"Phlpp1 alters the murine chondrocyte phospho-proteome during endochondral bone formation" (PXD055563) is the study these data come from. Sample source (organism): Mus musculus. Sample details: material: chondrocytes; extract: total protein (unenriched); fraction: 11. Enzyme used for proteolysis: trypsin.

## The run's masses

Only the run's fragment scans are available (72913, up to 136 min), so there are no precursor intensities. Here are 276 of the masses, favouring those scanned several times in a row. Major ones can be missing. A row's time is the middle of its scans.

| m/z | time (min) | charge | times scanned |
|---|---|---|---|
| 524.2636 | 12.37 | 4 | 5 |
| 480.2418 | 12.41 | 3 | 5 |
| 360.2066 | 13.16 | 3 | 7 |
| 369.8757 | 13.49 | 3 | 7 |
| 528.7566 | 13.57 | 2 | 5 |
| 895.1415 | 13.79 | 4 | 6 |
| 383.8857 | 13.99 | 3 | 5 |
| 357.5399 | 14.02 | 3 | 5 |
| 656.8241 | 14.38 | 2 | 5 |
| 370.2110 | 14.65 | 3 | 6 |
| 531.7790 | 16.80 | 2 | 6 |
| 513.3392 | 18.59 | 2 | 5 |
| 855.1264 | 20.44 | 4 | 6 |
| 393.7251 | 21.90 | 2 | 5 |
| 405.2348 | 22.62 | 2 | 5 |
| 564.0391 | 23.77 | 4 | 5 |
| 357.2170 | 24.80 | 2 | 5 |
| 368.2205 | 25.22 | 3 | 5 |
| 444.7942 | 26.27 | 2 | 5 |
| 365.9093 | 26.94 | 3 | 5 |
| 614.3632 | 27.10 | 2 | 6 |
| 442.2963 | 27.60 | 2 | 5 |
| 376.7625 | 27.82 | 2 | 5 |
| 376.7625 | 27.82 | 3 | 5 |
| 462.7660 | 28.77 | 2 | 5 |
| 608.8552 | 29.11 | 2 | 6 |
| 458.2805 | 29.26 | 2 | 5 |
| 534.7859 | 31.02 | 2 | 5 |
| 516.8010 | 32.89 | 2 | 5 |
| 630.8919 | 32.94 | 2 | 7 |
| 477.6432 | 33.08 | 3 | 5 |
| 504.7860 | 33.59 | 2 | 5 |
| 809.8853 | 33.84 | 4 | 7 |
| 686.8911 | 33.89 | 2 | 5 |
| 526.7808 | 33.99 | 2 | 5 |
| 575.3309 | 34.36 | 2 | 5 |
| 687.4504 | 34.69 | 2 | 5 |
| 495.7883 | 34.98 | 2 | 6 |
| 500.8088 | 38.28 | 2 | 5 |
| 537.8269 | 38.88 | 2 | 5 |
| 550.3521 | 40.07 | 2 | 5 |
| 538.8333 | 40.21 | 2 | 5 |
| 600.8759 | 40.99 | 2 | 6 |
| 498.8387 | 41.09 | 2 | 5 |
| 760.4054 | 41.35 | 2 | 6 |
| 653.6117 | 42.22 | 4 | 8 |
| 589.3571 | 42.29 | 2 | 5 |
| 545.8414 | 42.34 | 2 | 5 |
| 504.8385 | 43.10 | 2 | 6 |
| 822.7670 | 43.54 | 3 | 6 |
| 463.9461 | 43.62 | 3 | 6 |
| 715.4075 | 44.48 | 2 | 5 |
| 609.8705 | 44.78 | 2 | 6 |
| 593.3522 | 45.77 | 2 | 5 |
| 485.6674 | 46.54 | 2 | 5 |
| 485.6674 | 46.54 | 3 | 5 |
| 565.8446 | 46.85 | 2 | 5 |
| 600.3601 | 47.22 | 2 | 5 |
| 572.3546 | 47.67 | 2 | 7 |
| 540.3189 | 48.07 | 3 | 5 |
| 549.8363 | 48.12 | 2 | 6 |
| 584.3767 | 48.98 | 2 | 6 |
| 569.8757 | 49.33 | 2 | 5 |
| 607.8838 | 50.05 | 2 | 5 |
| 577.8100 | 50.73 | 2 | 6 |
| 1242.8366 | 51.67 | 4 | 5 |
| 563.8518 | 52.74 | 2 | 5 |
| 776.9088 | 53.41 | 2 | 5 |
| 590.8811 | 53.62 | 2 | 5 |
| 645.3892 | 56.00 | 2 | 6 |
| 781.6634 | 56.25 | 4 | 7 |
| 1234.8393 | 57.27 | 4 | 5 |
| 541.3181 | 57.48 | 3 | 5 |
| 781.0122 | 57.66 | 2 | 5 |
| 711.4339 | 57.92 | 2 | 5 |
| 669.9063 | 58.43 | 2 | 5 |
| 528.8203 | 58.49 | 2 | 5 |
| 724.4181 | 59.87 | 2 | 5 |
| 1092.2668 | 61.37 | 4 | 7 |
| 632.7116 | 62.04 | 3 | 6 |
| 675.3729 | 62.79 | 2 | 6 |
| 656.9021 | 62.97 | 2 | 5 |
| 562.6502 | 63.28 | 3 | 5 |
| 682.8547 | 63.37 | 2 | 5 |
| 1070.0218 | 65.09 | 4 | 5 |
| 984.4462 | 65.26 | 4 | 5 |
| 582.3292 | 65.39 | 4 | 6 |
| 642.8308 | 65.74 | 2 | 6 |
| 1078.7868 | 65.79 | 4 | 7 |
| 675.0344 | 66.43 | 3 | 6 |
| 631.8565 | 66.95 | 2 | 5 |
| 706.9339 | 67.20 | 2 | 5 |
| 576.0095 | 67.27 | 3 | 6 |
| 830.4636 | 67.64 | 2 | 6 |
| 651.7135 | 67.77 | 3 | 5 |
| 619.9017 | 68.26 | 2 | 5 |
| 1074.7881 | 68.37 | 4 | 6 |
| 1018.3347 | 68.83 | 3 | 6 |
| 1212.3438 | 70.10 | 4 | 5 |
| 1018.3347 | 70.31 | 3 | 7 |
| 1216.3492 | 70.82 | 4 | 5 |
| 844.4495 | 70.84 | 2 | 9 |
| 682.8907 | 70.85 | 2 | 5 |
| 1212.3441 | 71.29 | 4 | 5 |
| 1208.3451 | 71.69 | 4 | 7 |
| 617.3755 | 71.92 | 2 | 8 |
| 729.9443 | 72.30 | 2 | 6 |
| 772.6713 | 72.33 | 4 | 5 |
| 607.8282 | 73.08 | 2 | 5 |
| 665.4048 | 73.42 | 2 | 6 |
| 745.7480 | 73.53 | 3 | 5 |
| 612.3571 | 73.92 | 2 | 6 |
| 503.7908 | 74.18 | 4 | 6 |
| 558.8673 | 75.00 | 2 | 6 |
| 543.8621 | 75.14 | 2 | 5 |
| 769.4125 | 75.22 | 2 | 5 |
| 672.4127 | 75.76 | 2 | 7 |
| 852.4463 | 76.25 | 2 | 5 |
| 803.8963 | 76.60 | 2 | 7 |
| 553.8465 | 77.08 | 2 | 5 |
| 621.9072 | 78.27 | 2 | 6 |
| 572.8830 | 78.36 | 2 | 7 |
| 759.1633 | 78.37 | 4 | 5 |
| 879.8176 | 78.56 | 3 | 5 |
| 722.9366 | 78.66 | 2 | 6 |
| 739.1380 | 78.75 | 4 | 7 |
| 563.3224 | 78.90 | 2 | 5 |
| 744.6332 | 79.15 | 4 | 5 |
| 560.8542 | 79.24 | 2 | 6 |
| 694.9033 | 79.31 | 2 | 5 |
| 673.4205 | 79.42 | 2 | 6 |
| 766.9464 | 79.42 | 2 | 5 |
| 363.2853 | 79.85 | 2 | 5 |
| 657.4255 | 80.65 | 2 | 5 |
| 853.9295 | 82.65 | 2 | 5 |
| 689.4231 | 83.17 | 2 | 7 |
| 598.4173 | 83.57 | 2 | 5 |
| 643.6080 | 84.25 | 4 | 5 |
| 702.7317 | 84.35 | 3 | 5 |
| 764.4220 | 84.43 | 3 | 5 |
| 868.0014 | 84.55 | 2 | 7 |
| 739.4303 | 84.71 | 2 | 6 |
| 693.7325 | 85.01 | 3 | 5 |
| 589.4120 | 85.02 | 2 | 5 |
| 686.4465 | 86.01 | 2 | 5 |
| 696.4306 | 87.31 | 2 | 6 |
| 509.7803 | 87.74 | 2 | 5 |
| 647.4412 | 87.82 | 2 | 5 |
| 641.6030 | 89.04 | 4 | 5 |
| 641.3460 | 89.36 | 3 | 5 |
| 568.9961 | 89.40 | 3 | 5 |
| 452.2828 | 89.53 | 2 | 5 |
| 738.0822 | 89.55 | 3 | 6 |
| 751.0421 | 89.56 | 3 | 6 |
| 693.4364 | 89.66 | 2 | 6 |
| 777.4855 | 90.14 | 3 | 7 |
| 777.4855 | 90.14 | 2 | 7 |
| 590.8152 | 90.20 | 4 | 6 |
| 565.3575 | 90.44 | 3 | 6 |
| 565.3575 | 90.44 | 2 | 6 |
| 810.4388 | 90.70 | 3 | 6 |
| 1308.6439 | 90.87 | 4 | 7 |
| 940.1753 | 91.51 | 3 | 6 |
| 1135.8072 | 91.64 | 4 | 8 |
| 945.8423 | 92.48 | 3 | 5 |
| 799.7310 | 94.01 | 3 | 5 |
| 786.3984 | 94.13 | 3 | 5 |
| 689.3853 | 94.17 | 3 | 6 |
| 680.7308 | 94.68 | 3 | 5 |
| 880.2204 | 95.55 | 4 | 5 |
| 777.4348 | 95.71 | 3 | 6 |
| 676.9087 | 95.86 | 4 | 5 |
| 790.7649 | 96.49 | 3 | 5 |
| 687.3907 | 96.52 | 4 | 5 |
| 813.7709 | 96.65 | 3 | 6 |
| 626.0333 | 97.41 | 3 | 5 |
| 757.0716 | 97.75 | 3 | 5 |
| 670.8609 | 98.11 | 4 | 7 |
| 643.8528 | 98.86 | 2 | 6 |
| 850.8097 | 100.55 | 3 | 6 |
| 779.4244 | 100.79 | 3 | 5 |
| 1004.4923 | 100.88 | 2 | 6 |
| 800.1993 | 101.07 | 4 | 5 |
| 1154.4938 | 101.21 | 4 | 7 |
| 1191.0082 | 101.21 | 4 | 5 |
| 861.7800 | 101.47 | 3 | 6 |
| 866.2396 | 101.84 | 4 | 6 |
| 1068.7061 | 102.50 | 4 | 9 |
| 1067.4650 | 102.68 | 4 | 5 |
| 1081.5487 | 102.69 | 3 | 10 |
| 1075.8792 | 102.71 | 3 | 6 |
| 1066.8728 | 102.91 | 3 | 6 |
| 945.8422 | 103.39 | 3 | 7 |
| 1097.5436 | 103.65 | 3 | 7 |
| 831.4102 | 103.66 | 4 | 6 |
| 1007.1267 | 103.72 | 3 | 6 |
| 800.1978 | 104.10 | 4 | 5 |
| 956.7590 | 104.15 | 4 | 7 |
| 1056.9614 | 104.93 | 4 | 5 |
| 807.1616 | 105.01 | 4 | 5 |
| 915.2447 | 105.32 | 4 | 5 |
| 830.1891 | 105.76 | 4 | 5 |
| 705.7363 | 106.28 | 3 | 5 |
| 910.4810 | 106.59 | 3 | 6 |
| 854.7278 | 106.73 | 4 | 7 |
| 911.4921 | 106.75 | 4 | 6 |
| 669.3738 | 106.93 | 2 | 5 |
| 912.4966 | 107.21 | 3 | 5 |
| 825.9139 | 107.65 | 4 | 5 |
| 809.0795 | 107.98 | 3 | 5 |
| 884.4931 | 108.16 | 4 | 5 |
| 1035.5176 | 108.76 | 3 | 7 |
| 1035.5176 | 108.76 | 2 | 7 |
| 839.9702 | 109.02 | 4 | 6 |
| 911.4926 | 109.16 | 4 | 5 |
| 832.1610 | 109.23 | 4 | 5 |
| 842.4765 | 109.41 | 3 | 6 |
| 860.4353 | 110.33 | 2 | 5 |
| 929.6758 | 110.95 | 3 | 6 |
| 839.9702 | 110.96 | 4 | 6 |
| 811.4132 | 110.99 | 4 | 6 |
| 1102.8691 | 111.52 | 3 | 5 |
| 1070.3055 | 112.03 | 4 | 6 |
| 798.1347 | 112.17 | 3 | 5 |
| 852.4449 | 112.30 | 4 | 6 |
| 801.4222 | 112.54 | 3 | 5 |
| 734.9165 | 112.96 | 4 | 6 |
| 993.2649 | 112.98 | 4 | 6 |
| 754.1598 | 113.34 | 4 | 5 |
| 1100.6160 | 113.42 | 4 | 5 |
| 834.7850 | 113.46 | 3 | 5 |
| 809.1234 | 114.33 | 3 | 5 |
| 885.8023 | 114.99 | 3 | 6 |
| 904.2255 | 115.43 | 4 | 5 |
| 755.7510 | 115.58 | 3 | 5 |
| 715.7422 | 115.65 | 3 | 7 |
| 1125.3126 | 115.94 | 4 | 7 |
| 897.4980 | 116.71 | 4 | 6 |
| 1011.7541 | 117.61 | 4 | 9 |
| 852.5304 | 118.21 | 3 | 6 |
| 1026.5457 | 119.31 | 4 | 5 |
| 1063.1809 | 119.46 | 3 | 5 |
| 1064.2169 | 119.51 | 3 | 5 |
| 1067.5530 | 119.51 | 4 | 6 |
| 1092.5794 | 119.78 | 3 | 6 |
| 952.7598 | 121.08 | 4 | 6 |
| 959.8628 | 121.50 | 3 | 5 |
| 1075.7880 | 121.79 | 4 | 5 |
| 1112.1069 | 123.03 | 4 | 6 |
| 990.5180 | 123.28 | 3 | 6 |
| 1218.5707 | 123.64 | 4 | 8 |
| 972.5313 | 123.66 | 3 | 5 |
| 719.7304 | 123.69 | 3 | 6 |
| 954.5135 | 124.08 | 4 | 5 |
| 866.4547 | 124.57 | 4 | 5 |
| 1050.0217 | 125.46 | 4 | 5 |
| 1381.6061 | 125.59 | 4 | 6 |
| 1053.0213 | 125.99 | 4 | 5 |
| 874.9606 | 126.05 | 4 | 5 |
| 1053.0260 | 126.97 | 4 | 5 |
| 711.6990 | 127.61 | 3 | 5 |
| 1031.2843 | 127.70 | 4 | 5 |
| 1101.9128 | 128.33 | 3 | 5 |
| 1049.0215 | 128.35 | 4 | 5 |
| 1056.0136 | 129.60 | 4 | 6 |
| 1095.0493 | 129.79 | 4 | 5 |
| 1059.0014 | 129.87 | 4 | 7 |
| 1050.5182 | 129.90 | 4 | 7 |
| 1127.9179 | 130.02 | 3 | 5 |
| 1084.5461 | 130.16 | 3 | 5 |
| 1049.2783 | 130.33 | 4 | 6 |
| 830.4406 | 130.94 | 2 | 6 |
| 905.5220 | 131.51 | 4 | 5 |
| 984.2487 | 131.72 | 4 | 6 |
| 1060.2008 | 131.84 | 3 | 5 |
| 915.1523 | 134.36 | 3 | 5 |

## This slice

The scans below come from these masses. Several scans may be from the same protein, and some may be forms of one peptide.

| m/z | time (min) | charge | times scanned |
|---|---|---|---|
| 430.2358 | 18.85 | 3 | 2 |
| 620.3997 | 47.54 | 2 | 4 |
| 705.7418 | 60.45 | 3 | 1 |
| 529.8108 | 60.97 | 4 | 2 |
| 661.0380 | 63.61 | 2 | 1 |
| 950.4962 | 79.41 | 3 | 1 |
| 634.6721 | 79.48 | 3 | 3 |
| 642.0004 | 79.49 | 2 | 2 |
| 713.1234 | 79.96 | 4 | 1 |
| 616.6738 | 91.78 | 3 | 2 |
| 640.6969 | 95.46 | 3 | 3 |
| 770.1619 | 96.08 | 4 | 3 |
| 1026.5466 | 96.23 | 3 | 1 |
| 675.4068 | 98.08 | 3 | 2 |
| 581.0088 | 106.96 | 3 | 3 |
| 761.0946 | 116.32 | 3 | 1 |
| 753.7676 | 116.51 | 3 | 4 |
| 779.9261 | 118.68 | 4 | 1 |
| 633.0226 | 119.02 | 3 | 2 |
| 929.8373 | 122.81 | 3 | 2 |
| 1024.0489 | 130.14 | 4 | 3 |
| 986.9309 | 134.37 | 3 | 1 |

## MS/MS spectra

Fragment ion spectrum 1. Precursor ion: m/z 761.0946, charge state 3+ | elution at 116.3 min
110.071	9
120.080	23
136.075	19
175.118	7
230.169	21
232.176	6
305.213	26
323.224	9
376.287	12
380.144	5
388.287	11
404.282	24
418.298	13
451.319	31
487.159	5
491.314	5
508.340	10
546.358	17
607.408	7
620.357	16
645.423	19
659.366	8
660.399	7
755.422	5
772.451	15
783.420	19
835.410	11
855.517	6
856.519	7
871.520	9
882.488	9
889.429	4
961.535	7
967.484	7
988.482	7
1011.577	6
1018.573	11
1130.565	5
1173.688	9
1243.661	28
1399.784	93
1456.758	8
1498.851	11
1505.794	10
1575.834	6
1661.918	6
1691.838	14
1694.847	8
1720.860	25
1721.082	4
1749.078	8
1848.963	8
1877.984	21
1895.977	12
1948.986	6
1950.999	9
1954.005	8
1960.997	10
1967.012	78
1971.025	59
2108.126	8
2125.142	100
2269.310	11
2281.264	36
Likeliest peptide: [TMTpro]-VSEYVPEIVNFVQK[TMTpro] plus a sodium ion in place of a proton (+21.982 Da), site not determined
Assignment confidence: 90%
Source protein: Cysteine--tRNA ligase, cytoplasmic (Cars1, Q9ER72)
Interpreted peaks: 1399.784 is y9, 2281.264 is parent, 451.319 is y1, 305.213 is tag ion, 404.282 is b1, 120.080 is F immonium, 1877.984 is y13, 136.075 is Y immonium, 783.420 is b4, 620.357 is b3, 376.287 is a1, 1498.851 is y10, 882.488 is b5, 1456.758 is b10, 961.535 is b6-H2O, 1661.918 is y11, 755.422 is parent-NH3+++, 1130.565 is b7, 491.314 is b2, 380.144 is internal-SEY

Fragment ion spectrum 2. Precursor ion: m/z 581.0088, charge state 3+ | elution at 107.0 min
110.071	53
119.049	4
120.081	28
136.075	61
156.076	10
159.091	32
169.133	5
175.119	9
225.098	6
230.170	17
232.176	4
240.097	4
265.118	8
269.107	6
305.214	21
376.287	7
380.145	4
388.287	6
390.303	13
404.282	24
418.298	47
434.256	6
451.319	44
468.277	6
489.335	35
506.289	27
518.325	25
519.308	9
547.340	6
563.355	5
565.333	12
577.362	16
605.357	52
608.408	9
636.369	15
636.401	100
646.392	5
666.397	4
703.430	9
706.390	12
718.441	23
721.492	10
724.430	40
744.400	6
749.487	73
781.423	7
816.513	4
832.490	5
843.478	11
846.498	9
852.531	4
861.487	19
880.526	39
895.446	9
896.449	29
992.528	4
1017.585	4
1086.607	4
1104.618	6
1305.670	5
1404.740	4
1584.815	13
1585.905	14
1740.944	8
Likeliest peptide: [TMTpro]-LAFLMHSWK[TMTpro]
Assignment confidence: 99%
Source protein: Cysteine--tRNA ligase, cytoplasmic (Cars1, Q9ER72)
Interpreted peaks: 636.401 is b3, 749.487 is b4, 110.071 is H immonium, 418.298 is b1, 451.319 is y1, 724.430 is y3, 880.526 is b5, 489.335 is b2, 159.091 is W immonium, 120.081 is F immonium, 305.214 is tag ion, 861.487 is y4, 390.303 is a1, 843.478 is y4-H2O, 721.492 is a4, 608.408 is a3, 225.098 is internal-HS, 1104.618 is b7, 269.107 is internal-MH, 992.528 is y5, 1086.607 is b7-H2O, 852.531 is a5, 1017.585 is b6

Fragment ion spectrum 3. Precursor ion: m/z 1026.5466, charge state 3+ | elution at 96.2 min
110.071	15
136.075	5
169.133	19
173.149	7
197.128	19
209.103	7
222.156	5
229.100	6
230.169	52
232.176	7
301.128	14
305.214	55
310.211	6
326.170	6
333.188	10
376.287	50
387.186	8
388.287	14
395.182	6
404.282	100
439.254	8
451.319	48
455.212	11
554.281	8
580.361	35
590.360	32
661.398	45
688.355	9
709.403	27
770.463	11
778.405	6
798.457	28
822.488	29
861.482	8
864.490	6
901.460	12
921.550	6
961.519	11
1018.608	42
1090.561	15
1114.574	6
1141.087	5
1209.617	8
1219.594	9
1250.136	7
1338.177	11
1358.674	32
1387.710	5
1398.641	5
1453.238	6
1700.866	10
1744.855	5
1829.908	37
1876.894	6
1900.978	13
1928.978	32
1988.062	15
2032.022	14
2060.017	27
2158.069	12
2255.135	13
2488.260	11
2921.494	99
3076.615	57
Likeliest peptide: [TMTpro]-VWAHYEERPVEEVMPVLEEK[TMTpro]
Assignment confidence: 99%
Source protein: Staphylococcal nuclease domain-containing protein 1 (Snd1, Q78PY7)
Interpreted peaks: 404.282 is b1, 305.214 is tag ion, 376.287 is a1, 451.319 is y1, 661.398 is b3, 1018.608 is y6, 1829.908 is b12, 580.361 is y2, 1928.978 is b13, 1358.674 is b8-NH3, 590.360 is b2, 822.488 is y4, 798.457 is b4, 709.403 is y3, 2060.017 is b14, 169.133 is internal-PV-CO, 197.128 is internal-PV, 110.071 is H immonium, 1988.062 is y14, 1090.561 is b6, 301.128 is internal-HY, 2032.022 is a14, 1900.978 is a13, 2488.260 is y18, 455.212 is internal-PVEE, 961.519 is b5, 770.463 is a4, 1700.866 is b11, 688.355 is b8++, 1219.594 is b7, 439.254 is internal-PVLE, 554.281 is internal-PVEEV, 209.103 is internal-AH, 310.211 is internal-PVL, 395.182 is internal-WAH, 921.550 is y5, 229.100 is internal-MP, 326.170 is internal-PVE, 136.075 is Y immonium

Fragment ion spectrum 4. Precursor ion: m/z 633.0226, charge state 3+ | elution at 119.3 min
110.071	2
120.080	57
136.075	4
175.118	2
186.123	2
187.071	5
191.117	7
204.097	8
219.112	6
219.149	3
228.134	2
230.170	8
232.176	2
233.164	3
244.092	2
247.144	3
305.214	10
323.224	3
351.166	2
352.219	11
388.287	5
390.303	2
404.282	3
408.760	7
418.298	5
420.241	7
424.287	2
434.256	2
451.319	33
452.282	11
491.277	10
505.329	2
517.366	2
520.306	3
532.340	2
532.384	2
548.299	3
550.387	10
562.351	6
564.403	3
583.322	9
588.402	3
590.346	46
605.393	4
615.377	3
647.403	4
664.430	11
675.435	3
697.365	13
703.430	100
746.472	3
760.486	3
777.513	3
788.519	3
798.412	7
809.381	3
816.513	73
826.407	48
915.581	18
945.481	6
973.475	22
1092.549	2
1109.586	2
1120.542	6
Likeliest peptide: [TMTpro]-FMNEFFLNVK[TMTpro]
Assignment confidence: 99%
Source protein: Cysteine--tRNA ligase, cytoplasmic (Cars1, Q9ER72)
Interpreted peaks: 120.080 is F immonium, 826.407 is b4, 451.319 is y1, 973.475 is b5, 697.365 is b3, 664.430 is y3, 452.282 is b1, 305.214 is tag ion, 550.387 is y2, 583.322 is b2, 798.412 is a4, 1120.542 is b6, 945.481 is a5, 647.403 is y3-NH3, 777.513 is y4, 809.381 is b4-NH3, 760.486 is y4-NH3, 1092.549 is a6, 424.287 is a1

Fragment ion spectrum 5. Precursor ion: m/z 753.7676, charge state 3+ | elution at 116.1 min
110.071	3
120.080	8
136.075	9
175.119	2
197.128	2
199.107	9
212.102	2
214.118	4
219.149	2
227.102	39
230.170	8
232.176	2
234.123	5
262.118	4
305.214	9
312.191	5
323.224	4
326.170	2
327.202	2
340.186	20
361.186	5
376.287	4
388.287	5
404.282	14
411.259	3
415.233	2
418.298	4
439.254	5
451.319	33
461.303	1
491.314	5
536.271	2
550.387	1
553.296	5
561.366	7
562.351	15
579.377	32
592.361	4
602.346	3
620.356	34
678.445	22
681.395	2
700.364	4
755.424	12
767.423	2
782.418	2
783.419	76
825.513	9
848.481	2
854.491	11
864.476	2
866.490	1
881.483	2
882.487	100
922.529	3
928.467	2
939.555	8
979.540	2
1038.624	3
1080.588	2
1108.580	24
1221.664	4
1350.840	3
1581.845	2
Against scan 1, the neutral mass is about 21.98 Da lighter. Shared peaks include scan 1's b1, b2, b3, b4, b5 and y1. Moved by the same mass: that scan's b7 to 1108.580.
Likeliest peptide: [TMTpro]-VSEYVPEIVNFVQK[TMTpro]
Assignment confidence: 99%
Source protein: Cysteine--tRNA ligase, cytoplasmic (Cars1, Q9ER72)
Interpreted peaks: 882.487 is b5, 783.419 is b4, 227.102 is internal-PE, 620.356 is b3, 451.319 is y1, 579.377 is y2, 1108.580 is b7, 678.445 is y3, 340.186 is internal-PEI, 562.351 is y2-NH3, 404.282 is b1, 755.424 is a4, 854.491 is a5, 199.107 is internal-PE-CO, 825.513 is y4, 136.075 is Y immonium, 305.214 is tag ion, 939.555 is y5, 120.080 is F immonium, 561.366 is y2-H2O, 361.186 is internal-VNF, 439.254 is internal-VPEI, 234.123 is internal-NF-CO, 491.314 is b2, 553.296 is internal-PEIVN, 1221.664 is b8, 700.364 is internal-PEIVNF, 592.361 is a3, 376.287 is a1, 214.118 is internal-VN, 262.118 is internal-NF, 1038.624 is y6, 602.346 is b3-H2O, 922.529 is y5-NH3, 979.540 is b6, 864.476 is b5-H2O, 327.202 is internal-IVN, 1581.845 is b11, 197.128 is internal-VP, 326.170 is internal-VPE, 1080.588 is a7

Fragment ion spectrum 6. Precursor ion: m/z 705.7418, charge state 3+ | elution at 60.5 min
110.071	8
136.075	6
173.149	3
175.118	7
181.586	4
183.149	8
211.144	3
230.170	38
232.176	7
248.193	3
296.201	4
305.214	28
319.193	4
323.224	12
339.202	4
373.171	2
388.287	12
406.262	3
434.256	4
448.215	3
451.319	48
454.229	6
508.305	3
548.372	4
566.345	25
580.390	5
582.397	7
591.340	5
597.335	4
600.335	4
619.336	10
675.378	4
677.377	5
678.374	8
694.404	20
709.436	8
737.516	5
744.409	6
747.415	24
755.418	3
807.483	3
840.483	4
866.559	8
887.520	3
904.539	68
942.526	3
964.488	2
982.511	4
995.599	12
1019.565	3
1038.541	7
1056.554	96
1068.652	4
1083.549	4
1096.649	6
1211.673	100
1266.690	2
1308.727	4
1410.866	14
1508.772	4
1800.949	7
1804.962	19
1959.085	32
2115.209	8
Likeliest peptide: [TMTpro]-K[TMTpro]EETDPLQDK[TMTpro]
Assignment confidence: 99%
Source protein: Protein FAM210A (Fam210a, Q8BGY7)
Interpreted peaks: 1211.673 is b5, 904.539 is y5, 451.319 is y1, 305.214 is tag ion, 566.345 is y2, 694.404 is y3, 995.599 is b3, 2115.209 is parent, 866.559 is b2, 454.229 is internal-DPLQ, 1096.649 is b4, 677.377 is y3-NH3, 737.516 is b1, 339.202 is internal-PLQ, 1068.652 is a4, 1308.727 is b6, 597.335 is b5-H2O++, 807.483 is y4, 1019.565 is y6, 887.520 is y5-NH3

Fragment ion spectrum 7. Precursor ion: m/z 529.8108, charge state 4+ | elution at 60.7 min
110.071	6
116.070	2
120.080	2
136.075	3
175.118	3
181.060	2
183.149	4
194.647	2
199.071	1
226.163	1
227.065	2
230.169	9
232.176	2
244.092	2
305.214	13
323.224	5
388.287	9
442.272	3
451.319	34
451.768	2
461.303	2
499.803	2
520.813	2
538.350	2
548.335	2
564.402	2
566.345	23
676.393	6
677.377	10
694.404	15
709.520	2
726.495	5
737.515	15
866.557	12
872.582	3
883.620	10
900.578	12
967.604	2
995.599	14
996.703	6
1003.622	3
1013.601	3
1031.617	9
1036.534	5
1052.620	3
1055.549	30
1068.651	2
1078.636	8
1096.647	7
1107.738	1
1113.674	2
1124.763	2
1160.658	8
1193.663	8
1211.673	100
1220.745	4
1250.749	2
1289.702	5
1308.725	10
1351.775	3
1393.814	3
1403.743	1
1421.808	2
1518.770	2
Likeliest peptide: [TMTpro]-K[TMTpro]EETDPLQDK[TMTpro] picked at isotope +1
Assignment confidence: 99%
Source protein: Protein FAM210A (Fam210a, Q8BGY7)
Interpreted peaks: 1211.673 is b5, 451.319 is y1, 566.345 is y2, 694.404 is y3, 737.515 is b1, 995.599 is b3, 305.214 is tag ion, 866.557 is b2, 677.377 is y3-NH3, 1308.725 is b6, 1193.663 is b5-H2O, 1078.636 is b4-H2O, 1096.647 is b4, 676.393 is y3-H2O, 1393.814 is a7, 709.520 is a1, 967.604 is a3, 1068.651 is a4, 1421.808 is b7, 244.092 is internal-QD, 548.335 is y2-H2O, 226.163 is y1++

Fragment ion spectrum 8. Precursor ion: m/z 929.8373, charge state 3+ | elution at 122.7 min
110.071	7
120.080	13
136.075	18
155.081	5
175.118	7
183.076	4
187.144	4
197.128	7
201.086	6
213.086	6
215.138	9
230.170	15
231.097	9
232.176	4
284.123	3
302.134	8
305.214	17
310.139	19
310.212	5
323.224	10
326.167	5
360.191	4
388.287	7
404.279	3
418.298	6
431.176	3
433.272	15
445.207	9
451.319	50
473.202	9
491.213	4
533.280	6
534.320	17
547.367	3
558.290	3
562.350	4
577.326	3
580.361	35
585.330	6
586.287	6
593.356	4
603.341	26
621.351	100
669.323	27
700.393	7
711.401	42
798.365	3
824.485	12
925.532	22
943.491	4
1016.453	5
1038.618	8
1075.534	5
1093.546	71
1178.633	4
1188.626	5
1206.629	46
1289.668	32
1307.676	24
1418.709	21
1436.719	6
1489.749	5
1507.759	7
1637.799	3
Likeliest peptide: [TMTpro]-QTSPPDYLTEAELITLMEK[TMTpro]
Assignment confidence: 99%
Source protein: DNA topoisomerase 3-beta-1 (Top3b, Q9Z321)
Interpreted peaks: 621.351 is b3, 1093.546 is b7, 451.319 is y1, 1206.629 is b8, 711.401 is y3, 580.361 is y2, 1289.668 is b9-H2O, 603.341 is b3-H2O, 1307.676 is b9, 925.532 is y5, 1418.709 is b10-H2O, 310.139 is internal-PPD, 136.075 is Y immonium, 305.214 is tag ion, 534.320 is b2, 433.272 is b1, 824.485 is y4, 215.138 is internal-LT, 473.202 is internal-PPDY, 231.097 is internal-TE, 302.134 is internal-TEA, 1038.618 is y6, 1507.759 is b11, 197.128 is internal-LT-H2O, 700.393 is b4-H2O, 586.287 is internal-PPDYL, 201.086 is internal-EA, 213.086 is internal-PD, 1436.719 is b10, 1188.626 is b8-H2O, 1075.534 is b7-H2O, 1489.749 is b11-H2O, 562.350 is y2-H2O, 593.356 is a3, 1178.633 is a8, 183.076 is internal-EA-H2O, 187.144 is internal-LT-CO, 284.123 is internal-TEA-H2O, 431.176 is internal-TEAE

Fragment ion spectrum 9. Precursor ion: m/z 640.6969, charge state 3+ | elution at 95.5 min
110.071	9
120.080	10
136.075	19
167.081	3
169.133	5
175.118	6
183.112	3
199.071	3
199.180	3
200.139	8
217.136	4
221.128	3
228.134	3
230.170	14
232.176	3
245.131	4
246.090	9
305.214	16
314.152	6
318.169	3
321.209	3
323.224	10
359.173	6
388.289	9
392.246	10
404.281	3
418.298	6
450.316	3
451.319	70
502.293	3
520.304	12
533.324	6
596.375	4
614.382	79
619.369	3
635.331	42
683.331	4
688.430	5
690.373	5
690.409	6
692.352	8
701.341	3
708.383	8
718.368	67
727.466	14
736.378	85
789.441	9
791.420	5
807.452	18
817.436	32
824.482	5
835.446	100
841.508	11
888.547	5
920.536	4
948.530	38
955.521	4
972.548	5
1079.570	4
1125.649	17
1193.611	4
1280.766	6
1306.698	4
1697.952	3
Likeliest peptide: [TMTpro]-SQDTVLMNLYK[TMTpro]
Assignment confidence: 99%
Source protein: Pre-rRNA-processing protein TSR1 homolog (Tsr1, Q5SWD9)
Interpreted peaks: 835.446 is b5, 736.378 is b4, 614.382 is y2, 451.319 is y1, 718.368 is b4-H2O, 635.331 is b3, 948.530 is b6, 817.436 is b5-H2O, 136.075 is Y immonium, 807.452 is a5, 305.214 is tag ion, 727.466 is y3, 520.304 is b2, 841.508 is y4, 392.246 is b1, 246.090 is internal-MN, 708.383 is a4, 200.139 is internal-NL-CO, 359.173 is internal-LMN, 972.548 is y5, 824.482 is y4-NH3, 217.136 is internal-LM-CO, 955.521 is y5-NH3, 1193.611 is b8, 1079.570 is b7, 920.536 is a6, 596.375 is y2-H2O, 1306.698 is b9, 245.131 is internal-LM, 502.293 is b2-H2O, 228.134 is internal-NL

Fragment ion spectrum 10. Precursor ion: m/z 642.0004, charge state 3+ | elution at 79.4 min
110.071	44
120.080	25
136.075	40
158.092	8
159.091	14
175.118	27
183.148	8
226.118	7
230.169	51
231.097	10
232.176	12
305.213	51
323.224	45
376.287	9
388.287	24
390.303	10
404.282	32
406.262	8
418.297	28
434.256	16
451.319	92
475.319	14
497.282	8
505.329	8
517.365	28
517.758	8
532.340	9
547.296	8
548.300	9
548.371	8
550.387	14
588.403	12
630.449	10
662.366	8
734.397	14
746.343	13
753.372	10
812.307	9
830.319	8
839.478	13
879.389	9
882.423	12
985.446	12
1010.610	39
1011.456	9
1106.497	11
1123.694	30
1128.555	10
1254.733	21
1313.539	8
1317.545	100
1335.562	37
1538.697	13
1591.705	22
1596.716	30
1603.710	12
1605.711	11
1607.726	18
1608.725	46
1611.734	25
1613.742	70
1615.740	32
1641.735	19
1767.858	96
Likeliest peptide: unassigned

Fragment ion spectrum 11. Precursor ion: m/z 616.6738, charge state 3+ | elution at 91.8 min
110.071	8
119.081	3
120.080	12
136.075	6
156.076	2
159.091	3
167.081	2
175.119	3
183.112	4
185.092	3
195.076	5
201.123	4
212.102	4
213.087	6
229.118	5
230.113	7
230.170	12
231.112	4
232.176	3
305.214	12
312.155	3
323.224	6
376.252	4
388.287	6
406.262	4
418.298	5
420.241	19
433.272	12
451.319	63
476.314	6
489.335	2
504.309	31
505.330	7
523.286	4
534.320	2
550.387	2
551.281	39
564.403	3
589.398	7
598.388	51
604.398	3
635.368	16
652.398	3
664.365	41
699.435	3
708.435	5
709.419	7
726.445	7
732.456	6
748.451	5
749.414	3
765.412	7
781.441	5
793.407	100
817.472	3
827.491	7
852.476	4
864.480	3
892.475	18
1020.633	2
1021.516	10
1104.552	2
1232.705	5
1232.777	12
Likeliest peptide: [TMTpro]-DMIEVETQFK[TMTpro]
Assignment confidence: 99%
Source protein: Endoplasmic reticulum aminopeptidase 1 (Erap1, Q9EQH2)
Interpreted peaks: 793.407 is b4, 451.319 is y1, 598.388 is y2, 664.365 is b3, 551.281 is b2, 420.241 is b1, 892.475 is b5, 305.214 is tag ion, 120.080 is F immonium, 1021.516 is b6, 827.491 is y4, 709.419 is y3-NH3, 765.412 is a4, 726.445 is y3, 230.113 is internal-TQ, 708.435 is y3-H2O, 229.118 is internal-EV, 201.123 is internal-EV-CO, 212.102 is internal-TQ-H2O, 523.286 is a2, 864.480 is a5, 1104.552 is b7-H2O

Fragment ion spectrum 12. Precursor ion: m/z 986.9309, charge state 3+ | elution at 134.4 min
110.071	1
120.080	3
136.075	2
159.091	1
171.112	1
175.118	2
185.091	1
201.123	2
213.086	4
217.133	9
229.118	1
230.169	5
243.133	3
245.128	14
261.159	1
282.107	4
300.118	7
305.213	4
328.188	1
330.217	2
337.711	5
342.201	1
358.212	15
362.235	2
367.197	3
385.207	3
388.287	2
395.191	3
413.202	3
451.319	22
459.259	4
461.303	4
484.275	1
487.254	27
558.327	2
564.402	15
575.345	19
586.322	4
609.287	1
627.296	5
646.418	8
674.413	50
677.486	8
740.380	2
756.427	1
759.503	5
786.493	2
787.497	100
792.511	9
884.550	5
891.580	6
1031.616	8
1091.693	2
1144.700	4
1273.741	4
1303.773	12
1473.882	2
Likeliest peptide: [TMTpro]-GVNVIPFLEVIGLPDSIVDILK[TMTpro]
Assignment confidence: 99%
Source protein: Protein FAM210A (Fam210a, Q8BGY7)
Interpreted peaks: 787.497 is b5, 674.413 is b4, 487.254 is internal-PFLE, 451.319 is y1, 575.345 is b3, 564.402 is y2, 358.212 is internal-IPF, 245.128 is internal-PF, 1303.773 is y9, 792.511 is y4, 217.133 is internal-PF-CO, 677.486 is y3, 646.418 is a4, 1031.616 is b7, 300.118 is internal-PDS, 891.580 is y5, 627.296 is internal-PDSIVD, 759.503 is a5, 884.550 is b6, 461.303 is b2, 305.213 is tag ion, 282.107 is internal-PDS-H2O, 1144.700 is b8, 1273.741 is b9, 586.322 is internal-PFLEV, 213.086 is internal-PD, 120.080 is F immonium, 243.133 is internal-LE, 413.202 is internal-LPDS, 1091.693 is y7, 201.123 is internal-SI, 1473.882 is y11, 362.235 is b1, 185.091 is internal-PD-CO, 342.201 is internal-LEV, 229.118 is internal-EV, 328.188 is internal-IVD, 261.159 is internal-FL, 171.112 is internal-IG

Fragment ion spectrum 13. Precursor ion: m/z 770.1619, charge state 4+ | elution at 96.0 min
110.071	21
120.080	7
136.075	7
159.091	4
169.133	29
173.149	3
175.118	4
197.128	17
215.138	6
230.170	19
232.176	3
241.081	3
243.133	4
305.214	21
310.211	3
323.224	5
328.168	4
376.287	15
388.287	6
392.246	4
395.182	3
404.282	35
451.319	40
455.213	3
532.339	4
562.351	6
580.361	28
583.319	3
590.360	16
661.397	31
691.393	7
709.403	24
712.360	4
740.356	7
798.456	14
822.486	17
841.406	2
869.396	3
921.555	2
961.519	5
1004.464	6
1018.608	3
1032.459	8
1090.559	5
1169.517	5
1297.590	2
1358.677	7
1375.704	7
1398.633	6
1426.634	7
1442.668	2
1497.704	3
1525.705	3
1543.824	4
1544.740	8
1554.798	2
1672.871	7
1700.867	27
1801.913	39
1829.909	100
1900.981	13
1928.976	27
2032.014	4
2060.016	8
The same neutral mass as scan 3, at another charge and at about the same time. The peaks in common include that scan's b13, b14, y1, y2, y3, y4, y5 and y6.
Likeliest peptide: [TMTpro]-VWAHYEERPVEEVMPVLEEK[TMTpro]
Assignment confidence: 99%
Source protein: Staphylococcal nuclease domain-containing protein 1 (Snd1, Q78PY7)
Interpreted peaks: 1829.909 is b12, 451.319 is y1, 1801.913 is a12, 404.282 is b1, 661.397 is b3, 169.133 is internal-PV-CO, 580.361 is y2, 1928.976 is b13, 1700.867 is b11, 709.403 is y3, 110.071 is H immonium, 305.214 is tag ion, 822.486 is y4, 197.128 is internal-PV, 590.360 is b2, 376.287 is a1, 798.456 is b4, 1900.981 is a13, 2060.016 is b14, 1358.677 is b8-NH3, 1672.871 is a11, 1375.704 is b8, 691.393 is y3-H2O, 136.075 is Y immonium, 215.138 is internal-LE-CO, 562.351 is y2-H2O, 961.519 is b5, 1090.559 is b6, 328.168 is internal-VMP, 243.133 is internal-LE, 159.091 is W immonium, 2032.014 is a14, 1018.608 is y6, 310.211 is internal-PVL, 395.182 is internal-WAH, 455.213 is internal-PVEE, 1554.798 is b10-NH3, 921.555 is y5

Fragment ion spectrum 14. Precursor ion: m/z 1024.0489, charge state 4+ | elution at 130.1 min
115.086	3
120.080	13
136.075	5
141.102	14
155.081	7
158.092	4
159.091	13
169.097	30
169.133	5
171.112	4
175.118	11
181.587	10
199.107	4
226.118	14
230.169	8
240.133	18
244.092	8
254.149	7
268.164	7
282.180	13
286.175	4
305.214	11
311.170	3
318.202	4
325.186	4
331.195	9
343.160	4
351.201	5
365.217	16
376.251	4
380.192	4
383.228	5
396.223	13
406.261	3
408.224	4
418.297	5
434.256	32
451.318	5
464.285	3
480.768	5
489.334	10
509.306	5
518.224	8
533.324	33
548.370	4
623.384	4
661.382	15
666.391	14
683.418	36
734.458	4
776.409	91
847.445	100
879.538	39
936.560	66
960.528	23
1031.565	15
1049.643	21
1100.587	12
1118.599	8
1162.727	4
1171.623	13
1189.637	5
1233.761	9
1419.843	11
Likeliest peptide: [TMTpro]-EVQDALASAPAAPALTVSC[Carbamidomethyl]PTFGDWALLGPVPGLQLR
Assignment confidence: 90%
Source protein: Microtubule-associated protein 1S (Map1s, Q8C052)
Interpreted peaks: 847.445 is b5, 776.409 is b4, 936.560 is y9, 879.538 is y8, 683.418 is y6, 533.324 is b2, 434.256 is b1, 169.097 is internal-AP, 960.528 is b6, 1049.643 is y10, 240.133 is internal-APA, 1031.565 is b7, 661.382 is b3, 141.102 is internal-AP-CO, 666.391 is y6-NH3, 159.091 is W immonium, 1171.623 is b9-H2O, 282.180 is internal-PAL, 120.080 is F immonium, 396.223 is internal-PGLQ, 1100.587 is b8-H2O, 305.214 is tag ion, 1419.843 is y13, 175.118 is y1, 1233.761 is y12, 1118.599 is b8, 518.224 is internal-PTFGD, 244.092 is internal-QD, 254.149 is internal-GPV, 268.164 is internal-LGP, 155.081 is internal-GP, 383.228 is internal-PALT, 351.201 is internal-GPVP, 509.306 is internal-PGLQL, 1189.637 is b9, 1162.727 is y11, 199.107 is internal-PT, 171.112 is internal-LG, 408.224 is internal-PAAPA, 286.175 is internal-ALT, 158.092 is y1-NH3, 343.160 is internal-VQD, 311.170 is internal-APAA, 464.285 is internal-PVPGL, 406.261 is a1

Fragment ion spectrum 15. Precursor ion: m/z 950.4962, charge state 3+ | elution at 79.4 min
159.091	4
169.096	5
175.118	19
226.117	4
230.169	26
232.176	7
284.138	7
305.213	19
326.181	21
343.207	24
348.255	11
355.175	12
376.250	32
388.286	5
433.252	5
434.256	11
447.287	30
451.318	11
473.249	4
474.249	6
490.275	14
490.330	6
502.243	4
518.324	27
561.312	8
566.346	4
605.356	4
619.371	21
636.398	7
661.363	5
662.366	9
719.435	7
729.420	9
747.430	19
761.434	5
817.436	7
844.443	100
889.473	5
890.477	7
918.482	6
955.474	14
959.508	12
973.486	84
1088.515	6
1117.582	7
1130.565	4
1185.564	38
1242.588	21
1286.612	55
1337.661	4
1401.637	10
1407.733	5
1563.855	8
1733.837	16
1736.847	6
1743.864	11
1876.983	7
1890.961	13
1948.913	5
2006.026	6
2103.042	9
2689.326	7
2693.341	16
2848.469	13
Likeliest peptide: [TMTpro]-AAATQPDGK[TMTpro]DTPDEPWAFPAR
Assignment confidence: 99%
Source protein: Staphylococcal nuclease domain-containing protein 1 (Snd1, Q78PY7)
Interpreted peaks: 844.443 is y7, 973.486 is y8, 1286.612 is y11, 1185.564 is y10, 376.250 is b1, 447.287 is b2, 518.324 is b3, 343.207 is y3, 326.181 is y3-NH3, 619.371 is b4, 305.213 is tag ion, 747.430 is b5, 175.118 is y1, 955.474 is y8-H2O, 490.275 is y4, 1890.961 is y14, 355.175 is internal-PWA, 959.508 is b7, 348.255 is a1, 1401.637 is y12, 729.420 is b5-H2O, 2103.042 is y16, 1563.855 is b10, 561.312 is y5, 1876.983 is b13, 817.436 is internal-PDGK[TMTpro]D, 719.435 is a5, 284.138 is internal-PW, 1088.515 is y9, 918.482 is internal-PDGK[TMTpro]DT, 2006.026 is b14, 490.330 is a3, 169.096 is internal-PA, 502.243 is internal-PWAF, 473.249 is y4-NH3, 605.356 is internal-DGK[TMTpro], 159.091 is W immonium, 226.117 is internal-QP

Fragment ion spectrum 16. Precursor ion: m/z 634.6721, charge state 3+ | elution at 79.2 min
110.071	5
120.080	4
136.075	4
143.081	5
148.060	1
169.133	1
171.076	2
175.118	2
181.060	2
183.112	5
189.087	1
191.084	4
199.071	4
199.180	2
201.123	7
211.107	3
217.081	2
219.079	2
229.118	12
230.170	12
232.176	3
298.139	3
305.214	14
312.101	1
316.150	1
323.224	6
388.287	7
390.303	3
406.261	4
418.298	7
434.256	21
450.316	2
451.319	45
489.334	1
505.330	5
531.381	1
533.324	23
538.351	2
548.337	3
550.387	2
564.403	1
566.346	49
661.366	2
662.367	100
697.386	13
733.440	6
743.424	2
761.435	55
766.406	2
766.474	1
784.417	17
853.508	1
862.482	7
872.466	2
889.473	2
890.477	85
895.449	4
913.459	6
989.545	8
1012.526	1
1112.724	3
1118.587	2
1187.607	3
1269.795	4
Likeliest peptide: [TMTpro]-EVEVEVESMDK[TMTpro]
Assignment confidence: 99%
Source protein: Staphylococcal nuclease domain-containing protein 1 (Snd1, Q78PY7)
Interpreted peaks: 662.367 is b3, 890.477 is b5, 761.435 is b4, 566.346 is y2, 451.319 is y1, 533.324 is b2, 434.256 is b1, 784.417 is y4, 305.214 is tag ion, 697.386 is y3, 229.118 is internal-VE, 989.545 is b6, 201.123 is internal-VE-CO, 862.482 is a5, 733.440 is a4, 913.459 is y5, 505.330 is a2, 199.071 is internal-ES-H2O, 191.084 is internal-SM-CO, 406.261 is a1, 895.449 is y5-H2O, 1187.607 is b8-H2O, 298.139 is internal-VES-H2O, 548.337 is y2-H2O, 211.107 is internal-VE-H2O, 217.081 is internal-ES, 743.424 is b4-H2O, 872.466 is b5-H2O, 766.406 is y4-H2O, 1118.587 is b7, 219.079 is internal-SM, 1012.526 is y6, 316.150 is internal-VES, 189.087 is internal-ES-CO

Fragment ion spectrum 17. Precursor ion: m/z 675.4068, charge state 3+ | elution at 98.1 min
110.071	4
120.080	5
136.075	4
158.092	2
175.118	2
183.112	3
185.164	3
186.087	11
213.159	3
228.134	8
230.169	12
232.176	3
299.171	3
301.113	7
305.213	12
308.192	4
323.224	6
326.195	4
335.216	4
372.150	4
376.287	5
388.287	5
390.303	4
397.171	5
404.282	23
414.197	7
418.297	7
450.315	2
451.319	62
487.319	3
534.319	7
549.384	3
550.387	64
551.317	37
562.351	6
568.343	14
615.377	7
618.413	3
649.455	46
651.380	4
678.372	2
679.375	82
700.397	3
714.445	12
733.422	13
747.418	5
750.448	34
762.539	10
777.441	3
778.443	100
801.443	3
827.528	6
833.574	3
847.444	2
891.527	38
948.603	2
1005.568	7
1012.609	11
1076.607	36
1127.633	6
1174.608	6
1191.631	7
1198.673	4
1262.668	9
Likeliest peptide: [TMTpro]-VM[Oxidation]QVLNADAIVVK[TMTpro]
Assignment confidence: 99%
Source protein: Staphylococcal nuclease domain-containing protein 1 (Snd1, Q78PY7)
Interpreted peaks: 778.443 is b4, 679.375 is b3, 550.387 is y2, 451.319 is y1, 649.455 is y3, 891.527 is b5, 551.317 is b2, 1076.607 is b7, 750.448 is a4, 404.282 is b1, 714.445 is b4-CH4SO, 305.213 is tag ion, 186.087 is internal-NA, 1012.609 is parent++, 762.539 is y4, 1262.668 is b9, 228.134 is internal-QV, 414.197 is internal-LNAD, 301.113 is internal-NAD, 615.377 is y9-NH3++, 1005.568 is b6, 1191.631 is b8, 1127.633 is b8-CH4SO, 827.528 is b5-CH4SO, 1174.608 is b8-NH3, 376.287 is a1, 372.150 is internal-NADA, 651.380 is a3, 1198.673 is b9-CH4SO, 833.574 is y5, 213.159 is internal-VL, 185.164 is internal-VL-CO, 487.319 is b2-CH4SO, 299.171 is internal-LNA, 948.603 is y6, 158.092 is internal-NA-CO

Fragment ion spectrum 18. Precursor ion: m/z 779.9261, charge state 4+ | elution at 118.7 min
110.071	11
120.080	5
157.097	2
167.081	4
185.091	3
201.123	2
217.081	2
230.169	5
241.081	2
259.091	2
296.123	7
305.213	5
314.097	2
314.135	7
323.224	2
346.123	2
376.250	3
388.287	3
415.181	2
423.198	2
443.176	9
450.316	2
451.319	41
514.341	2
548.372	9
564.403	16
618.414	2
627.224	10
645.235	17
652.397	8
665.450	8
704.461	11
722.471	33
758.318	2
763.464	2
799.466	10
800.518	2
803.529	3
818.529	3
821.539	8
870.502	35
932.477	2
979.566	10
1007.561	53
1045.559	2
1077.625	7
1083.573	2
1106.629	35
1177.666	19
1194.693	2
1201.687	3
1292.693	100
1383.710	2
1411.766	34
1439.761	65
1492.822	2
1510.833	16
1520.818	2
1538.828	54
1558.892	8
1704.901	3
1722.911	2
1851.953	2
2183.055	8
Likeliest peptide: [TMTpro]-AYLFAHVADFVPSEESDLVGTLK[TMTpro]
Assignment confidence: 99%
Source protein: Pre-rRNA-processing protein TSR1 homolog (Tsr1, Q5SWD9)
Interpreted peaks: 1292.693 is b9, 1439.761 is b10, 1538.828 is b11, 1007.561 is b6, 451.319 is y1, 1106.629 is b7, 870.502 is b5, 1411.766 is a10, 722.471 is y4, 1177.666 is b8, 645.235 is internal-PSEESD, 564.403 is y2, 1510.833 is a11, 704.461 is y4-H2O, 110.071 is H immonium, 799.466 is b4, 979.566 is a6, 443.176 is internal-PSEE, 2183.055 is b17, 665.450 is y3, 652.397 is b3, 821.539 is y5, 314.135 is internal-PSE, 296.123 is internal-PSE-H2O, 305.213 is tag ion, 120.080 is F immonium, 167.081 is internal-PS-H2O, 185.091 is internal-PS, 376.250 is b1, 803.529 is y5-H2O, 1704.901 is b13-H2O, 1851.953 is b14, 423.198 is internal-HVAD, 241.081 is internal-EE-H2O, 217.081 is internal-SE, 259.091 is internal-EE, 346.123 is internal-SEE, 1520.818 is b11-H2O, 1722.911 is b13, 157.097 is internal-VG

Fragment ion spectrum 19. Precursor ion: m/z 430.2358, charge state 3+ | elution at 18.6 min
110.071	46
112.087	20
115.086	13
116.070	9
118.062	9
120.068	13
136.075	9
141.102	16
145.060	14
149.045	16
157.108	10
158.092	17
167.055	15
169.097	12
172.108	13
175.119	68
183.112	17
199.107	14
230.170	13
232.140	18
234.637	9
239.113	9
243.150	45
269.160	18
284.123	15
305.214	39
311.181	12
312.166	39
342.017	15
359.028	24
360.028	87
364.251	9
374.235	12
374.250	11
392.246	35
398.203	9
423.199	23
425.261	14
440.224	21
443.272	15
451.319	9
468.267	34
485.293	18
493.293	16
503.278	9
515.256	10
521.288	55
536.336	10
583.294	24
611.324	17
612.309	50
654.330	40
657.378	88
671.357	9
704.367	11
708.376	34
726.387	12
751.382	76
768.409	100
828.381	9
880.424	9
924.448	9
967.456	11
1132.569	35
Likeliest peptide: [TMTpro]-SEPADRPGR
Assignment confidence: 99%
Source protein: Microtubule-associated protein 1S (Map1s, Q8C052)
Interpreted peaks: 768.409 is y7, 751.382 is y7-NH3, 175.119 is y1, 521.288 is b2, 243.150 is y4++, 654.330 is y6-NH3, 305.214 is tag ion, 312.166 is y3-NH3, 392.246 is b1, 468.267 is y4-NH3, 583.294 is y5-NH3, 440.224 is y8-H2O++, 112.087 is R-NH3 immonium, 232.140 is y2, 485.293 is y4, 158.092 is y1-NH3, 493.293 is a2, 141.102 is internal-PA-CO, 284.123 is internal-PAD, 311.181 is y3-H2O, 169.097 is internal-PA, 157.108 is y1-H2O, 880.424 is y8-NH3, 671.357 is y6, 234.637 is y4-NH3++, 503.278 is b2-H2O, 364.251 is a1

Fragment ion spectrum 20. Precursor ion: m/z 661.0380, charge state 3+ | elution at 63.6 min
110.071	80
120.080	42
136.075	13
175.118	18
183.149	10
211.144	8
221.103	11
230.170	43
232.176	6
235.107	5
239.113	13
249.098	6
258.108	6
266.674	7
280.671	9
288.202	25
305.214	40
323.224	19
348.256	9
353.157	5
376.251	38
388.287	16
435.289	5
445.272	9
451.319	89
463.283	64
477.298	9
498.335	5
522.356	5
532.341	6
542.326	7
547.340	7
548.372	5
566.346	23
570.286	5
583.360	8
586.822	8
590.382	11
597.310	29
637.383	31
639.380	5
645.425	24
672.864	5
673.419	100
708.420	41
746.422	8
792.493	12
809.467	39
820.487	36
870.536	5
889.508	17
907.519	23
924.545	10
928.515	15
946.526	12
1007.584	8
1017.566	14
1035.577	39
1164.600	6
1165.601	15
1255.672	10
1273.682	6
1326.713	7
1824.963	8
Likeliest peptide: [TMTpro]-ASPLFSQHTAADK[TMTpro]
Assignment confidence: 99%
Source protein: Pre-rRNA-processing protein TSR1 homolog (Tsr1, Q5SWD9)
Interpreted peaks: 673.419 is b4, 451.319 is y1, 110.071 is H immonium, 463.283 is b2, 120.080 is F immonium, 708.420 is y4, 305.214 is tag ion, 809.467 is y5, 1035.577 is b7, 376.251 is b1, 820.487 is b5, 637.383 is y3, 645.425 is a4, 566.346 is y2, 907.519 is b6, 889.508 is b6-H2O, 928.515 is y6-H2O, 1017.566 is b7-H2O, 239.113 is internal-HT, 792.493 is a5, 946.526 is y6, 221.103 is internal-HT-H2O, 1255.672 is b9-H2O, 183.149 is internal-PL-CO, 348.256 is a1, 445.272 is b2-H2O, 1007.584 is a7, 586.822 is b8++, 211.144 is internal-PL, 542.326 is b3-H2O, 1326.713 is b10-H2O, 1273.682 is b9, 258.108 is internal-AAD, 532.341 is a3, 353.157 is internal-SQH, 235.107 is internal-FS, 672.864 is b10++, 435.289 is a2

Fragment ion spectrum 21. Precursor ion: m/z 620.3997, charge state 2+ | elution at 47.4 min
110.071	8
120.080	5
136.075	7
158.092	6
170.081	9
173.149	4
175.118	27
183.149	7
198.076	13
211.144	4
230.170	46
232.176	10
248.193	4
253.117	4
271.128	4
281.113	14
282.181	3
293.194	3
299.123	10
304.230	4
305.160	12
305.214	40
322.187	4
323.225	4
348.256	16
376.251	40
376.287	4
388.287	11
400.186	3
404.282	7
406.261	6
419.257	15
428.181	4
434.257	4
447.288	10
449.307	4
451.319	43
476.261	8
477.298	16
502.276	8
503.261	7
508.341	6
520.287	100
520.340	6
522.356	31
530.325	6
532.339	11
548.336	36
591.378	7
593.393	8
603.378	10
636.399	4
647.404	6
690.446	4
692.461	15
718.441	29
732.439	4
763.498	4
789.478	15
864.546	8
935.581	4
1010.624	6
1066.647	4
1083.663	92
Likeliest peptide: [TMTpro]-AATVAAK[TMTpro]
Assignment confidence: 99%
Source protein: Microtubule-associated protein 1S (Map1s, Q8C052)
Interpreted peaks: 451.319 is y1, 305.214 is tag ion, 376.251 is b1, 548.336 is b3, 522.356 is y2, 718.441 is b5, 348.256 is a1, 692.461 is y4, 789.478 is b6, 447.288 is b2, 593.393 is y3, 864.546 is y6, 647.404 is b4, 520.340 is a3, 530.325 is b3-H2O, 690.446 is a5

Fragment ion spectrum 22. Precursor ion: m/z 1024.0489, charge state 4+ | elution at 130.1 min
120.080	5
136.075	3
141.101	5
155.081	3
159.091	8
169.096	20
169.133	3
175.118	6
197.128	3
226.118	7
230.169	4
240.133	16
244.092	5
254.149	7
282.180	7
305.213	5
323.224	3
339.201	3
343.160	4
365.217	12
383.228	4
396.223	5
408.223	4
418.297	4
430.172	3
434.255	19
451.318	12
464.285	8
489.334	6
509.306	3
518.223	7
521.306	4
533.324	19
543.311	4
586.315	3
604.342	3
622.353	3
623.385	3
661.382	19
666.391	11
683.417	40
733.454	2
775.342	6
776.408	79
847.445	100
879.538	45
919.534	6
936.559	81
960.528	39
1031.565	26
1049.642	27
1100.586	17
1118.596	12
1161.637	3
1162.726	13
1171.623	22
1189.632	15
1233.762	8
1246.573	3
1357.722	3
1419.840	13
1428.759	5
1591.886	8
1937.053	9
The same precursor as scan 14 and at about the same time. Shared peaks include that scan's y1, y6, y8, y9, y10, y11, y12 and y13.
Likeliest peptide: [TMTpro]-EVQDALASAPAAPALTVSC[Carbamidomethyl]PTFGDWALLGPVPGLQLR
Assignment confidence: 99%
Source protein: Microtubule-associated protein 1S (Map1s, Q8C052)
Interpreted peaks: 847.445 is b5, 936.559 is y9, 776.408 is b4, 879.538 is y8, 683.417 is y6, 960.528 is b6, 1049.642 is y10, 1031.565 is b7, 1171.623 is b9-H2O, 169.096 is internal-AP, 661.382 is b3, 434.255 is b1, 533.324 is b2, 1100.586 is b8-H2O, 240.133 is internal-APA, 1189.632 is b9, 1162.726 is y11, 1419.840 is y13, 1118.596 is b8, 666.391 is y6-NH3, 1937.053 is y18, 159.091 is W immonium, 1591.886 is y15, 464.285 is internal-PVPGL, 1233.762 is y12, 518.223 is internal-PTFGD, 254.149 is internal-GPV, 282.180 is internal-PAL, 919.534 is y9-NH3, 175.118 is y1, 141.101 is internal-AP-CO, 396.223 is internal-PGLQ, 244.092 is internal-QD, 305.213 is tag ion, 120.080 is F immonium, 1428.759 is b12, 343.160 is internal-VQD, 383.228 is internal-PALT, 521.306 is internal-PAAPAL, 408.223 is internal-PAAPA, 169.133 is internal-PV-CO, 1161.637 is a9, 197.128 is internal-PV, 1357.722 is b11, 155.081 is internal-GP, 430.172 is internal-GDWA, 509.306 is internal-PGLQL

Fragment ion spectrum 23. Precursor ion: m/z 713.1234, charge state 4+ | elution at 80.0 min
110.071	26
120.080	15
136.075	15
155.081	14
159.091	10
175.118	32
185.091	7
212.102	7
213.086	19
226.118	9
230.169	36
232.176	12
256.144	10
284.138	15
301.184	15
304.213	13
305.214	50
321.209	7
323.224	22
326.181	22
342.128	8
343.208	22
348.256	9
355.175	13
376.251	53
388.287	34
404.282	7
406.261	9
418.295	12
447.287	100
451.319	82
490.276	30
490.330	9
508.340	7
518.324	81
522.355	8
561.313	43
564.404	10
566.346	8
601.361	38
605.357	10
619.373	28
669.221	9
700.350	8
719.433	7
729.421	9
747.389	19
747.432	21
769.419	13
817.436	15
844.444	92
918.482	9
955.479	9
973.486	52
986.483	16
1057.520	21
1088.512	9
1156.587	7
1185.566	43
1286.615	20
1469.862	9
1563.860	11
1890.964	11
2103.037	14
Same neutral mass as scan 15, in a different charge state. Recurring here: that scan's y5, y7, y8, y9, y10, y11, y14 and y16.
Likeliest peptide: [TMTpro]-AAATQPDGK[TMTpro]DTPDEPWAFPAR
Assignment confidence: 99%
Source protein: Staphylococcal nuclease domain-containing protein 1 (Snd1, Q78PY7)
Interpreted peaks: 447.287 is b2, 844.444 is y7, 518.324 is b3, 376.251 is b1, 973.486 is y8, 305.214 is tag ion, 561.313 is y5, 1185.566 is y10, 601.361 is b4-H2O, 175.118 is y1, 490.276 is y4, 619.373 is b4, 343.208 is y3, 326.181 is y3-NH3, 747.432 is b5, 1286.615 is y11, 213.086 is internal-PD, 747.389 is y6, 817.436 is internal-PDGK[TMTpro]D, 284.138 is internal-PW, 120.080 is F immonium, 2103.037 is y16, 355.175 is internal-PWA, 1563.860 is b10, 1890.964 is y14, 159.091 is W immonium, 605.357 is internal-DGK[TMTpro], 256.144 is internal-PW-CO, 490.330 is a3, 918.482 is internal-PDGK[TMTpro]DT, 1088.512 is y9, 348.256 is a1, 729.421 is b5-H2O, 955.479 is y8-H2O, 226.118 is internal-QP, 342.128 is internal-PDE, 719.433 is a5, 185.091 is internal-PD-CO

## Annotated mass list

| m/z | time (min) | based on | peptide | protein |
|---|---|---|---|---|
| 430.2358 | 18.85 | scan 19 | [TMTpro]-SEPADRPGR | Map1s |
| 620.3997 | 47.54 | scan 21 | [TMTpro]-AATVAAK[TMTpro] | Map1s |
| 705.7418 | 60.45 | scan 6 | [TMTpro]-K[TMTpro]EETDPLQDK[TMTpro] | Fam210a |
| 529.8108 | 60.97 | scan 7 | [TMTpro]-K[TMTpro]EETDPLQDK[TMTpro] picked at isotope +1 | Fam210a |
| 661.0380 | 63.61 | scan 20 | [TMTpro]-ASPLFSQHTAADK[TMTpro] | Tsr1 |
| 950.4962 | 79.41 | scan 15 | [TMTpro]-AAATQPDGK[TMTpro]DTPDEPWAFPAR | Snd1 |
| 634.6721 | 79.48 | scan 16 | [TMTpro]-EVEVEVESMDK[TMTpro] | Snd1 |
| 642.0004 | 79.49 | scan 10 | unlabelled | - |
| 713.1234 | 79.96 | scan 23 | [TMTpro]-AAATQPDGK[TMTpro]DTPDEPWAFPAR | Snd1 |
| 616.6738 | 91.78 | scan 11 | [TMTpro]-DMIEVETQFK[TMTpro] | Erap1 |
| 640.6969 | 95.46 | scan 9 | [TMTpro]-SQDTVLMNLYK[TMTpro] | Tsr1 |
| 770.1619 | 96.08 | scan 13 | [TMTpro]-VWAHYEERPVEEVMPVLEEK[TMTpro] | Snd1 |
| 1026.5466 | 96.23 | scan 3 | [TMTpro]-VWAHYEERPVEEVMPVLEEK[TMTpro] | Snd1 |
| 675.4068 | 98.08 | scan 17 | [TMTpro]-VM[Oxidation]QVLNADAIVVK[TMTpro] | Snd1 |
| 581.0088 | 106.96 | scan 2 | [TMTpro]-LAFLMHSWK[TMTpro] | Cars1 |
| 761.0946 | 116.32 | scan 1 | [TMTpro]-VSEYVPEIVNFVQK[TMTpro] and a sodium ion in place of a proton (+21.982 Da), position not fixed by the fragments | Cars1 |
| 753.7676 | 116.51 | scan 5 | [TMTpro]-VSEYVPEIVNFVQK[TMTpro] | Cars1 |
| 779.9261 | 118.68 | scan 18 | [TMTpro]-AYLFAHVADFVPSEESDLVGTLK[TMTpro] | Tsr1 |
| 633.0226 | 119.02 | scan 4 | [TMTpro]-FMNEFFLNVK[TMTpro] | Cars1 |
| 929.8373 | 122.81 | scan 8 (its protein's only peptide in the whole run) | [TMTpro]-QTSPPDYLTEAELITLMEK[TMTpro] | Top3b (rests on one peptide) |
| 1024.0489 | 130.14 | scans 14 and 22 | [TMTpro]-EVQDALASAPAAPALTVSC[Carbamidomethyl]PTFGDWALLGPVPGLQLR | Map1s |
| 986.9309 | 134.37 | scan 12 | [TMTpro]-GVNVIPFLEVIGLPDSIVDILK[TMTpro] | Fam210a |

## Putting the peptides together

- Scans 1, 2, 4 and 5: 3 peptides of Cysteine--tRNA ligase, cytoplasmic (Cars1, Q9ER72). These scans cover residues 324-337, 514-522 and 541-550 of its 831 residues.
- Scans 3, 13, 15, 16, 17 and 23: 4 peptides of Staphylococcal nuclease domain-containing protein 1 (Snd1, Q78PY7). These scans cover residues 63-83, 347-359, 593-603 and 657-676 of its 910 residues.
- Scans 6, 7 and 12: 2 peptides of Protein FAM210A (Fam210a, Q8BGY7). These scans cover residues 110-119 and 160-181 of its 273 residues.
- Scans 9, 18 and 20: 3 peptides of Pre-rRNA-processing protein TSR1 homolog (Tsr1, Q5SWD9). These scans cover residues 251-273, 624-636 and 760-770 of its 803 residues.
- Scans 14, 19, 21 and 22: 3 peptides of Microtubule-associated protein 1S (Map1s, Q8C052). These scans cover residues 151-187, 793-799 and 815-823 of its 973 residues.